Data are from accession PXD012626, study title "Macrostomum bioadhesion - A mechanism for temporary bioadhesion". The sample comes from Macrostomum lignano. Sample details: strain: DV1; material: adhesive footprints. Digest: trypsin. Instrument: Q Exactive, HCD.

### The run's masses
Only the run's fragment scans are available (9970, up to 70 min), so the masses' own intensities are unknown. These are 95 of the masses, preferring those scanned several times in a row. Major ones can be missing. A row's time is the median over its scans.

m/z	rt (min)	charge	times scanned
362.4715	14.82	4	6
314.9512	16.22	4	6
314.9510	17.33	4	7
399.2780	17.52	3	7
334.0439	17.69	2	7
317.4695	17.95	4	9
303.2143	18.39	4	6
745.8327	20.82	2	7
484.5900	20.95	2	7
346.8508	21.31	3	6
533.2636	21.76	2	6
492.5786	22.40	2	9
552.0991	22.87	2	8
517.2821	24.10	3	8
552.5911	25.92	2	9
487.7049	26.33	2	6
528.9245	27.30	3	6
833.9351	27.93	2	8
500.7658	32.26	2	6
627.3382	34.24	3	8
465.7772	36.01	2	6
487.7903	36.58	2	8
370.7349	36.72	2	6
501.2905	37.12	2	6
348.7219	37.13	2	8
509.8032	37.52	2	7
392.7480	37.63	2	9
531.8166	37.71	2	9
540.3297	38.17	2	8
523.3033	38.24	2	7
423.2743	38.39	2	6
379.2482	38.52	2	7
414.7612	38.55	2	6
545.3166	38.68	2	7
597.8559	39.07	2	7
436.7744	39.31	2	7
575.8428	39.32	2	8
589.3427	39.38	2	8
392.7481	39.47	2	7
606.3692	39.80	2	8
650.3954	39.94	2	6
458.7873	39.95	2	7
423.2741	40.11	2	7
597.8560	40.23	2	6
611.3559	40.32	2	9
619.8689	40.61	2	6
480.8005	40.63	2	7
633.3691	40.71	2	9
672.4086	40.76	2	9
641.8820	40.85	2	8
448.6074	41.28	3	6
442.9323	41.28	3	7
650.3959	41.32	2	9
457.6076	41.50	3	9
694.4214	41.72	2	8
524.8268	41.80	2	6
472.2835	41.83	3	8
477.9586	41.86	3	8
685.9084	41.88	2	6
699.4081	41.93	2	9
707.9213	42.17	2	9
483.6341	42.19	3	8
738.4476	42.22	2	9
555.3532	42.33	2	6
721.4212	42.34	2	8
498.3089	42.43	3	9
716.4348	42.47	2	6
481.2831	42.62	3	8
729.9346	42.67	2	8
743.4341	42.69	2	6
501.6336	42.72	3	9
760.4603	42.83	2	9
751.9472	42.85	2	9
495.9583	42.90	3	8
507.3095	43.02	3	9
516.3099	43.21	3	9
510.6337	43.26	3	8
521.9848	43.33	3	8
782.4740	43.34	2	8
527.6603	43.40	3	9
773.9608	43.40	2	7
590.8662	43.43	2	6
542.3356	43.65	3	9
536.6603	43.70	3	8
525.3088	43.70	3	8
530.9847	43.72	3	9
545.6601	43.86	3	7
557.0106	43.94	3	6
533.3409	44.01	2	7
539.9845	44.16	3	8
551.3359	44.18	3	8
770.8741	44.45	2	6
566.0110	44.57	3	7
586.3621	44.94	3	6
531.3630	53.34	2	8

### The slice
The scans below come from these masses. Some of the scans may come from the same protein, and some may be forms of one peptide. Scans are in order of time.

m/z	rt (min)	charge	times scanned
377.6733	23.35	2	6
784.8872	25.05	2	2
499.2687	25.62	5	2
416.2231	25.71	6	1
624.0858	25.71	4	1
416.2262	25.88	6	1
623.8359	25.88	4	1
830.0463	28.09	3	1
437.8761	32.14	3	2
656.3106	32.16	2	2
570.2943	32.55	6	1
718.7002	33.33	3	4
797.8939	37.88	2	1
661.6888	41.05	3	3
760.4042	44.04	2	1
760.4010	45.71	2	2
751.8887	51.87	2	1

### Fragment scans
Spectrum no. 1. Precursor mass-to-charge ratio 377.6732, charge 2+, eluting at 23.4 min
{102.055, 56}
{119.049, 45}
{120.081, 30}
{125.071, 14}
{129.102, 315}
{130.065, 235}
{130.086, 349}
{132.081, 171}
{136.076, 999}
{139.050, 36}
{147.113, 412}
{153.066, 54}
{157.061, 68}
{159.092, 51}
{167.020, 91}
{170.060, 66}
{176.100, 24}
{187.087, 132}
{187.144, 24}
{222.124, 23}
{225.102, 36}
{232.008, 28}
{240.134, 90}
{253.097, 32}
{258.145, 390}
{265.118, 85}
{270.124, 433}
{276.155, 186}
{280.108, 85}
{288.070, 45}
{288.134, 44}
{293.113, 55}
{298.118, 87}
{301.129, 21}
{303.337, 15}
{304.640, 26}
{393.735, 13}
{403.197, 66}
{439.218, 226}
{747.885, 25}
Best match: no reliable match

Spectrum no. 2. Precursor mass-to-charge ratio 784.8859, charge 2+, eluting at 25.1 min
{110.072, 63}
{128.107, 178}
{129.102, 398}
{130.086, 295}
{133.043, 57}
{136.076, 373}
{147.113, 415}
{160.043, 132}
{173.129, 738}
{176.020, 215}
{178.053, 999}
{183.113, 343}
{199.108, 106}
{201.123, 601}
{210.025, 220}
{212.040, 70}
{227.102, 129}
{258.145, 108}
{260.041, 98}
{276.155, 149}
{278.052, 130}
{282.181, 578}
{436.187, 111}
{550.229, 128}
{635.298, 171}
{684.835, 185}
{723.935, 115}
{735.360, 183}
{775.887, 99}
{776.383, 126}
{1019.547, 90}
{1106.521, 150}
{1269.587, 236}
Best match: VTVYTLRGENC[+57.0215]EK [probable]
From: VWFD domain-containing protein (BOX15_Mlig026472g1, A0A267H9D8)
Peak identities: 129.102 (y1-H2O); 130.086 (y1-NH3); 133.043 (C(cam) immonium); 136.076 (Y immonium); 147.113 (y1); 173.129 (a2); 183.113 (b2-H2O); 201.123 (b2); 258.145 (y2-H2O); 276.155 (y2); 282.181 (b3-H2O); 436.187 (y3); 550.229 (y4); 635.298 (y10++); 684.835 (y11++); 735.360 (y12++); 775.887 (parent-H2O++); 776.383 (parent-NH3++); 1019.547 (b9); 1106.521 (y9); 1269.587 (y10)

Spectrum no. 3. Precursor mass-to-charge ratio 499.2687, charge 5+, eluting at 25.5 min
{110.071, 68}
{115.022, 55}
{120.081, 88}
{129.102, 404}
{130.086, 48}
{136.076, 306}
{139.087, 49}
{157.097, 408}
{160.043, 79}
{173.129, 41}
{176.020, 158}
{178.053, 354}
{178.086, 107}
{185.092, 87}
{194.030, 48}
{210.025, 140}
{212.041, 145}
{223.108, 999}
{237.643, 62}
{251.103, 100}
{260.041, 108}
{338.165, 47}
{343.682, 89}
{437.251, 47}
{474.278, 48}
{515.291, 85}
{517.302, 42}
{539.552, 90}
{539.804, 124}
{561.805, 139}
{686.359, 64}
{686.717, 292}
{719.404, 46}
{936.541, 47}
Best match: SYSPPVRVPC[+57.0215]VKPPNKPDGRGGK [possible]
From: VWFD domain-containing protein (BOX15_Mlig026472g1, A0A267H9D8), if the peptide is right
Peak identities: 129.102 (y1-H2O); 130.086 (y1-NH3); 136.076 (Y immonium); 157.097 (SP-CO internal); 185.092 (SP internal); 223.108 (a2); 237.643 (y5++); 251.103 (b2); 343.682 (y7++); 437.251 (KPPN internal); 474.278 (y5); 561.805 (y11++); 686.359 (y7); 686.717 (y19+++)

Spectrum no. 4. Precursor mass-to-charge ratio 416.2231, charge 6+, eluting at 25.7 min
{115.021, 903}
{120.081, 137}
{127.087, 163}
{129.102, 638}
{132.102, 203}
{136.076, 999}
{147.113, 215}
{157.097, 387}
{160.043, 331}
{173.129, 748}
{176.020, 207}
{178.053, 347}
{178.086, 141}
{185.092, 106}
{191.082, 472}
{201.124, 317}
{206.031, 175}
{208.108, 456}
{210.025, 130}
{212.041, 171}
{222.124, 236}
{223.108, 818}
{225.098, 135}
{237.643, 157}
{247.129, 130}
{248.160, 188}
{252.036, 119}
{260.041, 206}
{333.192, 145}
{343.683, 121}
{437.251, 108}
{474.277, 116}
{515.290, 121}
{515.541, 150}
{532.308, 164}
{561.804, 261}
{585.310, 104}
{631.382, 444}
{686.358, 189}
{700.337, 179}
Best match: SYSPPVRVPC[+57.0215]VKPPNKPDGRGGK [possible]
From: VWFD domain-containing protein (BOX15_Mlig026472g1, A0A267H9D8), if the peptide is right
Peak identities: 129.102 (y1-H2O); 136.076 (Y immonium); 147.113 (y1); 223.108 (a2); 237.643 (y5++); 343.683 (y7++); 437.251 (KPPN internal); 474.277 (y5); 561.804 (y11++); 686.358 (y7)

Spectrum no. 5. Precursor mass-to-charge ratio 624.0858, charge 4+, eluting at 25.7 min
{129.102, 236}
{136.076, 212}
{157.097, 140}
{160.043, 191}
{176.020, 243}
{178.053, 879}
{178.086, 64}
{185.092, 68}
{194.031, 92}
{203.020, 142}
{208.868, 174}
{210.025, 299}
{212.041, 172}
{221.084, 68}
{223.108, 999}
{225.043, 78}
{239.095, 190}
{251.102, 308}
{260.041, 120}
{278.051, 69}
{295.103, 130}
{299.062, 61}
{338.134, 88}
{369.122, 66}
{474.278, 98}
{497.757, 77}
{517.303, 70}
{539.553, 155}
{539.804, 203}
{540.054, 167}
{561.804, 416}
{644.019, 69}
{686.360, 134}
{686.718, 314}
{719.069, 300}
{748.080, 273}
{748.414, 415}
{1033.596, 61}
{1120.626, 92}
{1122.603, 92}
Best match: SYSPPVRVPC[+57.0215]VKPPNKPDGRGGK isolated at M+1 [probable]
From: VWFD domain-containing protein (BOX15_Mlig026472g1, A0A267H9D8)
Peak identities: 129.102 (y1-H2O); 136.076 (Y immonium); 157.097 (SP-CO internal); 185.092 (SP internal); 223.108 (a2); 251.102 (b2); 338.134 (b3); 474.278 (y5); 539.553 (y20++++); 539.804 (y20++++ M+1); 540.054 (y20++++ M+2); 561.804 (y11++); 686.360 (y7); 686.718 (y19+++); 719.069 (y20+++); 748.080 (y21+++); 748.414 (y21+++ M+1); 1122.603 (y11)

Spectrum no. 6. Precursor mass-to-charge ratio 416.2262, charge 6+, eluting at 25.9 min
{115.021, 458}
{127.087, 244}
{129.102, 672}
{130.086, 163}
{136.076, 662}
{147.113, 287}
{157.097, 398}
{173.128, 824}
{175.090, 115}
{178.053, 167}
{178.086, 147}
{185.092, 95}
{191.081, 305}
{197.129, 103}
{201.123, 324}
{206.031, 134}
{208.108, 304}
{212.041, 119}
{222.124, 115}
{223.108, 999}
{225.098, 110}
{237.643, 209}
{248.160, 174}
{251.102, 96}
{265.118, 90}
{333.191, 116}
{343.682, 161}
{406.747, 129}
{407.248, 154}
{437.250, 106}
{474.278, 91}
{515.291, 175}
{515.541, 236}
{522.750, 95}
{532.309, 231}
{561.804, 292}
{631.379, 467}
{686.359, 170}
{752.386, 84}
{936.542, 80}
Best match: SYSPPVRVPC[+57.0215]VKPPNKPDGRGGK [possible]
From: VWFD domain-containing protein (BOX15_Mlig026472g1, A0A267H9D8), if the peptide is right
Peak identities: 129.102 (y1-H2O); 130.086 (y1-NH3); 136.076 (Y immonium); 147.113 (y1); 223.108 (a2); 237.643 (y5++); 251.102 (b2); 343.682 (y7++); 437.250 (KPPN internal); 474.278 (y5); 561.804 (y11++); 686.359 (y7)

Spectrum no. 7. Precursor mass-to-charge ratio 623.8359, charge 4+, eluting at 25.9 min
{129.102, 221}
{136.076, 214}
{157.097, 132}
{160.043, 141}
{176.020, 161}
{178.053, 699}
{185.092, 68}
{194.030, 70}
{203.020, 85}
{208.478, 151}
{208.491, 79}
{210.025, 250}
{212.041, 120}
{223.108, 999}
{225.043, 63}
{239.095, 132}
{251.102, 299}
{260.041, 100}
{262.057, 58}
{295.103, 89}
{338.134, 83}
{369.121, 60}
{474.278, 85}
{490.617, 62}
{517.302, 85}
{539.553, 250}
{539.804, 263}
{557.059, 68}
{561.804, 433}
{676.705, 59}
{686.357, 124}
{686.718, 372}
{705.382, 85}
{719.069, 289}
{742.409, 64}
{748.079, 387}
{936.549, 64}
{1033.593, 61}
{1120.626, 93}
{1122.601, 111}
Best match: SYSPPVRVPC[+57.0215]VKPPNKPDGRGGK [probable]
From: VWFD domain-containing protein (BOX15_Mlig026472g1, A0A267H9D8)
Peak identities: 129.102 (y1-H2O); 136.076 (Y immonium); 157.097 (SP-CO internal); 185.092 (SP internal); 223.108 (a2); 251.102 (b2); 338.134 (b3); 474.278 (y5); 539.553 (y20++++); 539.804 (y20++++ M+1); 561.804 (y11++); 686.357 (y7); 686.718 (y19+++); 719.069 (y20+++); 748.079 (y21+++); 1122.601 (y11)

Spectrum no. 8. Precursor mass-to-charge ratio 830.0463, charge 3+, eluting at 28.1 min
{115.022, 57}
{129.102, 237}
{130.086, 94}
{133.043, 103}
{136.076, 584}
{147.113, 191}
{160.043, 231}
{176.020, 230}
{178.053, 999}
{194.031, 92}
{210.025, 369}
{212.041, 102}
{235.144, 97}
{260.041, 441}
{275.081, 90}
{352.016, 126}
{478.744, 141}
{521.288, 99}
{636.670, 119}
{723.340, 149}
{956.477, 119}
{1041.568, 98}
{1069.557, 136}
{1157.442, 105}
Best match: VSIERENQIYVC[+57.0215]NC[+57.0215]GGNNAYK [probable]
From: Tenascin-like (A0A1I8JHI6)
Peak identities: 129.102 (y1-H2O); 130.086 (y1-NH3); 133.043 (C(cam) immonium); 136.076 (Y immonium); 147.113 (y1); 275.081 (C[+57.0215]GG internal); 478.744 (b8++); 723.340 (y7); 956.477 (b8); 1041.568 (a9); 1069.557 (b9); 1157.442 (y10)

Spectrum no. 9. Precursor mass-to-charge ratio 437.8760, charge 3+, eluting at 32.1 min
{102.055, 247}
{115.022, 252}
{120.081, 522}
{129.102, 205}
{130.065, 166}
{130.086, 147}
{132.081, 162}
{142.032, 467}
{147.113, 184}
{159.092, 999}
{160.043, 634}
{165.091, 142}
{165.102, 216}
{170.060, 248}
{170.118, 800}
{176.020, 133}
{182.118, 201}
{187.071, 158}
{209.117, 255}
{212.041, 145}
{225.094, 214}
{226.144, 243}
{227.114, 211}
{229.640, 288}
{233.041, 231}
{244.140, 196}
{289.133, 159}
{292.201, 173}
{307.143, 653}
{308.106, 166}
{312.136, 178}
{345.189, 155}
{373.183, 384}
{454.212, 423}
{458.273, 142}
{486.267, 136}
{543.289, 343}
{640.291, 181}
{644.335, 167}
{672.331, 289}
Best match: SREIGEWFC[+57.0215]K [confident]
From: VWFD domain-containing protein (BOX15_Mlig026472g1, A0A267H9D8)
Peak identities: 102.055 (E immonium); 120.081 (F immonium); 129.102 (y1-H2O); 130.086 (y1-NH3); 147.113 (y1); 159.092 (W immonium); 187.071 (GE internal); 227.114 (b2-NH3); 244.140 (b2); 289.133 (y2-H2O); 307.143 (y2); 308.106 (FC[+57.0215] internal); 312.136 (y4-NH3++); 345.189 (a3); 373.183 (b3); 454.212 (y3); 458.273 (a4); 486.267 (b4); 543.289 (b5); 640.291 (y4); 644.335 (a6); 672.331 (b6)

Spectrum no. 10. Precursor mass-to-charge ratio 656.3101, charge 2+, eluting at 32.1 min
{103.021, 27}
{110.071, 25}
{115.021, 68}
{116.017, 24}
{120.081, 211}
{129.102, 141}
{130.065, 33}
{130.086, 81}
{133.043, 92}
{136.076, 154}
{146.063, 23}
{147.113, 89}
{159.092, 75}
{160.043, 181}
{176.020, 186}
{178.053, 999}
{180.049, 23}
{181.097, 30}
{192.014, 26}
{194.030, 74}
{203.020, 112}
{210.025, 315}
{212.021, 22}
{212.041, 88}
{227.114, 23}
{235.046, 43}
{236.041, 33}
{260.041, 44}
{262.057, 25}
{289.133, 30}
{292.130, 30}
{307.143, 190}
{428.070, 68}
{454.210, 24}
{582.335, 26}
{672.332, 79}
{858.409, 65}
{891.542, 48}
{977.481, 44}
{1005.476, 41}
The same neutral mass as scan 9, at another charge and at about the same time. Recurring here: scan 9's b6, y1, y2 and y3.
Best match: SREIGEWFC[+57.0215]K [probable]
From: VWFD domain-containing protein (BOX15_Mlig026472g1, A0A267H9D8)
Peak identities: 120.081 (F immonium); 129.102 (y1-H2O); 130.086 (y1-NH3); 133.043 (C(cam) immonium); 147.113 (y1); 159.092 (W immonium); 227.114 (b2-NH3); 289.133 (y2-H2O); 307.143 (y2); 454.210 (y3); 672.332 (b6); 858.409 (b7); 977.481 (a8); 1005.476 (b8)

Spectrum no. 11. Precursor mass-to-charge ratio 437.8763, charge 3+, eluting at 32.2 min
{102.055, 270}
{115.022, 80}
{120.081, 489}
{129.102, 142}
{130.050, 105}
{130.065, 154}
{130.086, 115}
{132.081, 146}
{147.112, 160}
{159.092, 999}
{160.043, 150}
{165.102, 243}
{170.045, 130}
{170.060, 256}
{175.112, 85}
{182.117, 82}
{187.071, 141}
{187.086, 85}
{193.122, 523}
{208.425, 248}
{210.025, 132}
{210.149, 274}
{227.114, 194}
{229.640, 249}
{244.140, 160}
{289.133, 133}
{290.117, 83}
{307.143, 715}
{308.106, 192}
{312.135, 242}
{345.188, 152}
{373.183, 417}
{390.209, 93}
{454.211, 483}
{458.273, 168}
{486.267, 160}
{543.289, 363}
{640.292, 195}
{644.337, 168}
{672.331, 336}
The same precursor as scan 9 and at about the same time. The peaks in common include that scan's b3, b4, b5, b6, y1, y2, y3 and y4.
Best match: SREIGEWFC[+57.0215]K [confident]
From: VWFD domain-containing protein (BOX15_Mlig026472g1, A0A267H9D8)
Peak identities: 102.055 (E immonium); 120.081 (F immonium); 129.102 (y1-H2O); 130.086 (y1-NH3); 147.112 (y1); 159.092 (W immonium); 187.071 (GE internal); 227.114 (b2-NH3); 244.140 (b2); 289.133 (y2-H2O); 290.117 (y2-NH3); 307.143 (y2); 308.106 (FC[+57.0215] internal); 312.135 (y4-NH3++); 345.188 (a3); 373.183 (b3); 454.211 (y3); 458.273 (a4); 486.267 (b4); 543.289 (b5); 640.292 (y4); 644.337 (a6); 672.331 (b6)

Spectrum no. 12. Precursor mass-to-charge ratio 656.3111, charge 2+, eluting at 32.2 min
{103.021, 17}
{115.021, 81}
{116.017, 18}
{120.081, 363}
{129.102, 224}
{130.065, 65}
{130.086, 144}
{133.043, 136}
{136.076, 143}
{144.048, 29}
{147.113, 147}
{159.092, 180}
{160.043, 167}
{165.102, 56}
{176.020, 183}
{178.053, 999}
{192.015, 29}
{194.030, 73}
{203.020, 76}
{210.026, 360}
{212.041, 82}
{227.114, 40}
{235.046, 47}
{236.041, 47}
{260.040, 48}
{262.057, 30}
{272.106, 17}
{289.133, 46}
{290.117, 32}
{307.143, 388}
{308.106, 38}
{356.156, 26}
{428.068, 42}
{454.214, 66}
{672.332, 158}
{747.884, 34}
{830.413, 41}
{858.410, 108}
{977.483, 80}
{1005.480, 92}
Same neutral mass as scan 11, at another charge and at about the same time. Shared peaks include scan 11's b6, y1, y2 and y3.
Best match: SREIGEWFC[+57.0215]K [probable]
From: VWFD domain-containing protein (BOX15_Mlig026472g1, A0A267H9D8)
Peak identities: 120.081 (F immonium); 129.102 (y1-H2O); 130.086 (y1-NH3); 133.043 (C(cam) immonium); 147.113 (y1); 159.092 (W immonium); 227.114 (b2-NH3); 289.133 (y2-H2O); 290.117 (y2-NH3); 307.143 (y2); 356.156 (b3-NH3); 454.214 (y3); 672.332 (b6); 830.413 (a7); 858.410 (b7); 977.483 (a8); 1005.480 (b8)

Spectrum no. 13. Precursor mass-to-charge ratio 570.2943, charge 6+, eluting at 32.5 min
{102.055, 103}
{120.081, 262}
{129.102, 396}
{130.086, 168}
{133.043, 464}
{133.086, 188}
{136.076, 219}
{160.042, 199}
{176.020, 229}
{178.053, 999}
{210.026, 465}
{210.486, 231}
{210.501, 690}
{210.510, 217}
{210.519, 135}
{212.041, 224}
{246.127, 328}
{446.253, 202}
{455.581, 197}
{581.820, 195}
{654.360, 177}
Best match: unidentified

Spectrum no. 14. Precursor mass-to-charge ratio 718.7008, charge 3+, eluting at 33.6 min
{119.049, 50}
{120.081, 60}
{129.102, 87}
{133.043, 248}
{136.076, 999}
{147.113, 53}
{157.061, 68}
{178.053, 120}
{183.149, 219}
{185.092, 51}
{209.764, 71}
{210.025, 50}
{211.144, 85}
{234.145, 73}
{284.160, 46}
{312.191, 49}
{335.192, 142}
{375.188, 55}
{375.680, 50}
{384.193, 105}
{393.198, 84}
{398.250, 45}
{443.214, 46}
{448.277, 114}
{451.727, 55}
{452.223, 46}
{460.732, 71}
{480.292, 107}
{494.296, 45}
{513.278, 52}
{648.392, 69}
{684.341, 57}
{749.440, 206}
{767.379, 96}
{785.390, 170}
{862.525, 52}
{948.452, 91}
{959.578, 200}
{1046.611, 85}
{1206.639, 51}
Best match: QLRNGNTYC[+57.0215]SPITTVITSK isolated at M+1 [probable]
From: VWFA domain-containing protein (A0A1I8G8D6)
Peak identities: 129.102 (y1-H2O); 133.043 (C(cam) immonium); 136.076 (Y immonium); 147.113 (y1); 183.149 (PI-CO internal); 185.092 (SP internal); 211.144 (PI internal); 234.145 (y2); 312.191 (PIT internal); 335.192 (y3); 384.193 (b7-NH3++); 398.250 (b3); 448.277 (y4); 480.292 (y9++); 648.392 (y6); 749.440 (y7); 767.379 (b7-NH3); 862.525 (y8); 959.578 (y9); 1046.611 (y10); 1206.639 (y11)

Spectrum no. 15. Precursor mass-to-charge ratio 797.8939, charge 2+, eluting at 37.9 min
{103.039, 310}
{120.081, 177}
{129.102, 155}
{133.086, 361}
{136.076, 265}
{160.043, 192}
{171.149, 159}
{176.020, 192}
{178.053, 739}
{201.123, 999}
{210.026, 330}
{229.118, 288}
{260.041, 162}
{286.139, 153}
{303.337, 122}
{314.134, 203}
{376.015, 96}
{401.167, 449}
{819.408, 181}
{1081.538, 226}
Best match: DIDGIYVSEDELVK [probable]
From: Tenascin-like (A0A1I8JHI6)
Peak identities: 129.102 (y1-H2O); 136.076 (Y immonium); 201.123 (a2); 229.118 (b2); 286.139 (IDG internal); 401.167 (b4); 819.408 (y7); 1081.538 (y9)

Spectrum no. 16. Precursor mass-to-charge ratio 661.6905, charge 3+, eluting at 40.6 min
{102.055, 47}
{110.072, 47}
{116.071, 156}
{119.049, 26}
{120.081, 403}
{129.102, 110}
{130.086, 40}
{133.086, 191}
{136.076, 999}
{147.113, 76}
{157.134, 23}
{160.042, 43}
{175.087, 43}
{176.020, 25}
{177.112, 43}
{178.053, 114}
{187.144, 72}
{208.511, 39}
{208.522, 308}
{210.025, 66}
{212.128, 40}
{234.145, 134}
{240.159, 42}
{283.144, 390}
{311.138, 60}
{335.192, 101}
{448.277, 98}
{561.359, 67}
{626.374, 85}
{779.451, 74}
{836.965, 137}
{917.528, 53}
Best match: no peptide assigned

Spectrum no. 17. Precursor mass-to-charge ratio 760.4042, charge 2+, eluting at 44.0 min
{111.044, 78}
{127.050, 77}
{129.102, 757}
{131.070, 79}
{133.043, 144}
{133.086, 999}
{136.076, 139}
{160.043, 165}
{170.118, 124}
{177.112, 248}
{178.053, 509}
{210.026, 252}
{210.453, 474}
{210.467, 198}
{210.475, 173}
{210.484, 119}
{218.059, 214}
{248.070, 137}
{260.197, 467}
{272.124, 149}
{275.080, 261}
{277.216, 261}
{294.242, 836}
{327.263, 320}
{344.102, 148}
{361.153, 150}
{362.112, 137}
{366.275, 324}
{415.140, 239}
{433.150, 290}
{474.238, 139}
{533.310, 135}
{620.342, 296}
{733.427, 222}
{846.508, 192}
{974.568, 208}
Best match: C[+57.0215]GGSAIQILSC[+57.0215]IKL [possible]; or C[+57.0215]GGSAIQIISC[+57.0215]IKL [possible]
I/L variants: identical fragment masses.
From: Uncharacterized protein (BOX15_Mlig001791g4, A0A267FY92)
Peak identities, taking the likeliest candidate: 133.043 (a1); 218.059 (b2); 260.197 (y2); 275.080 (b3); 344.102 (b4-H2O); 361.153 (LSC[+57.0215] internal); 362.112 (b4); 415.140 (b5-H2O); 433.150 (b5); 474.238 (ILSC[+57.0215] internal); 533.310 (y4); 620.342 (y5); 733.427 (y6); 846.508 (y7); 974.568 (y8)

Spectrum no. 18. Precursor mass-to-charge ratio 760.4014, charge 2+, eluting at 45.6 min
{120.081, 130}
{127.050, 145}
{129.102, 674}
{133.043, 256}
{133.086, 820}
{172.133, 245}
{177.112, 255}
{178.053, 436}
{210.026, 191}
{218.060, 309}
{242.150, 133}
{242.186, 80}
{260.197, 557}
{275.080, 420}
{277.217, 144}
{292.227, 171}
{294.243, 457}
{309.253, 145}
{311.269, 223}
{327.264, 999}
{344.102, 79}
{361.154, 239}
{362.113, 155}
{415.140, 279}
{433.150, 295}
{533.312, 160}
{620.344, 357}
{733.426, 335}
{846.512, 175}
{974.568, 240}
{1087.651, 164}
Best match: C[+57.0215]GGSAIQILSC[+57.0215]IKL [possible]; or C[+57.0215]GGSAIQIISC[+57.0215]IKL [possible]
I/L variants: identical fragment masses.
From: Uncharacterized protein (BOX15_Mlig001791g4, A0A267FY92)
Peak identities, taking the likeliest candidate: 133.043 (a1); 218.060 (b2); 242.150 (IQ internal); 242.186 (y2-H2O); 260.197 (y2); 275.080 (b3); 344.102 (b4-H2O); 361.154 (LSC[+57.0215] internal); 362.113 (b4); 415.140 (b5-H2O); 433.150 (b5); 533.312 (y4); 620.344 (y5); 733.426 (y6); 846.512 (y7); 974.568 (y8); 1087.651 (y9)

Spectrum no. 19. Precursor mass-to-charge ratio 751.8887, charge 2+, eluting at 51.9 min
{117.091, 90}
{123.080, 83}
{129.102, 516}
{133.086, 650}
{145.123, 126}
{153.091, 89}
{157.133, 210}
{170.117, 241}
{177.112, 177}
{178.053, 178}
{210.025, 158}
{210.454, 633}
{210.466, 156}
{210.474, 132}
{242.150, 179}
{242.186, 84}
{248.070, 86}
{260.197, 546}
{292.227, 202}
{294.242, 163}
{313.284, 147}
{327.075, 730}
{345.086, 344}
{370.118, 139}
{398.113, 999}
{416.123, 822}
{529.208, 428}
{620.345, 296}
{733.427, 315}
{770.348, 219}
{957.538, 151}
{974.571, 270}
Best match: C[+39.9949]GGSAIQILSC[+57.0215]IKL [unlikely]; or C[+39.9949]GGSAIQIISC[+57.0215]IKL [unlikely]
I/L variants: identical fragment masses.
From: Uncharacterized protein (BOX15_Mlig001791g4, A0A267FY92), if the peptide is right
Peak identities, taking the likeliest candidate: 242.150 (IQ internal); 242.186 (y2-H2O); 248.070 (SC[+57.0215] internal); 260.197 (y2); 327.075 (b4-H2O); 345.086 (b4); 398.113 (b5-H2O); 416.123 (b5); 529.208 (b6); 620.345 (y5); 733.427 (y6); 770.348 (b8); 957.538 (y8-NH3); 974.571 (y8)

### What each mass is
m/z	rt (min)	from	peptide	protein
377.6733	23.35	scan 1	not assigned	-
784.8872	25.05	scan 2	VTVYTLRGENC[+57.0215]EK	VWFD domain-containing protein (A0A267H9D8)
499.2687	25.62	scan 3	SYSPPVRVPC[+57.0215]VKPPNKPDGRGGK (uncertain)	VWFD domain-containing protein (A0A267H9D8), if the peptide is right
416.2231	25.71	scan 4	SYSPPVRVPC[+57.0215]VKPPNKPDGRGGK (uncertain)	VWFD domain-containing protein (A0A267H9D8), if the peptide is right
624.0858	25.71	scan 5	SYSPPVRVPC[+57.0215]VKPPNKPDGRGGK isolated at M+1	VWFD domain-containing protein (A0A267H9D8)
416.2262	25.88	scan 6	SYSPPVRVPC[+57.0215]VKPPNKPDGRGGK (uncertain)	VWFD domain-containing protein (A0A267H9D8), if the peptide is right
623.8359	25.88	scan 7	SYSPPVRVPC[+57.0215]VKPPNKPDGRGGK	VWFD domain-containing protein (A0A267H9D8)
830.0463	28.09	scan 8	VSIERENQIYVC[+57.0215]NC[+57.0215]GGNNAYK	Tenascin-like (A0A1I8JHI6)
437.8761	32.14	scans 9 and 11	SREIGEWFC[+57.0215]K	VWFD domain-containing protein (A0A267H9D8)
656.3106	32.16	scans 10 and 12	SREIGEWFC[+57.0215]K	VWFD domain-containing protein (A0A267H9D8)
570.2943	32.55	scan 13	not assigned	-
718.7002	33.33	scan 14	QLRNGNTYC[+57.0215]SPITTVITSK isolated at M+1	VWFA domain-containing protein (A0A1I8G8D6)
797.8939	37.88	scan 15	DIDGIYVSEDELVK	Tenascin-like (A0A1I8JHI6)
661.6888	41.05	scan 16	not assigned	-
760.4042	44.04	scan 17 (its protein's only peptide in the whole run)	C[+57.0215]GGSAIQILSC[+57.0215]IKL (I or L uncertain)	Uncharacterized protein (A0A267FY92) (rests on one peptide)
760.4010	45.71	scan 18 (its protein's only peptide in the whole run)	C[+57.0215]GGSAIQILSC[+57.0215]IKL (I or L uncertain)	Uncharacterized protein (A0A267FY92) (rests on one peptide)
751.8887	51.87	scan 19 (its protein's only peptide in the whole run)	C[+39.9949]GGSAIQILSC[+57.0215]IKL (only a guess)	Uncharacterized protein (A0A267FY92), if the peptide is right (rests on one peptide)

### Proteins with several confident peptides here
- Scans 2, 5, 7, 9, 10, 11 and 12: 3 peptides of VWFD domain-containing protein (BOX15_Mlig026472g1, A0A267H9D8). These scans cover residues 1767-1776, 1877-1889 and 1892-1914 of its 3797 residues. Scans 3, 4 and 6 may belong here too.
- Scans 8 and 15: 2 peptides of Tenascin-like (A0A1I8JHI6). These scans cover residues 697-710 and 1000-1020 of its 1564 residues.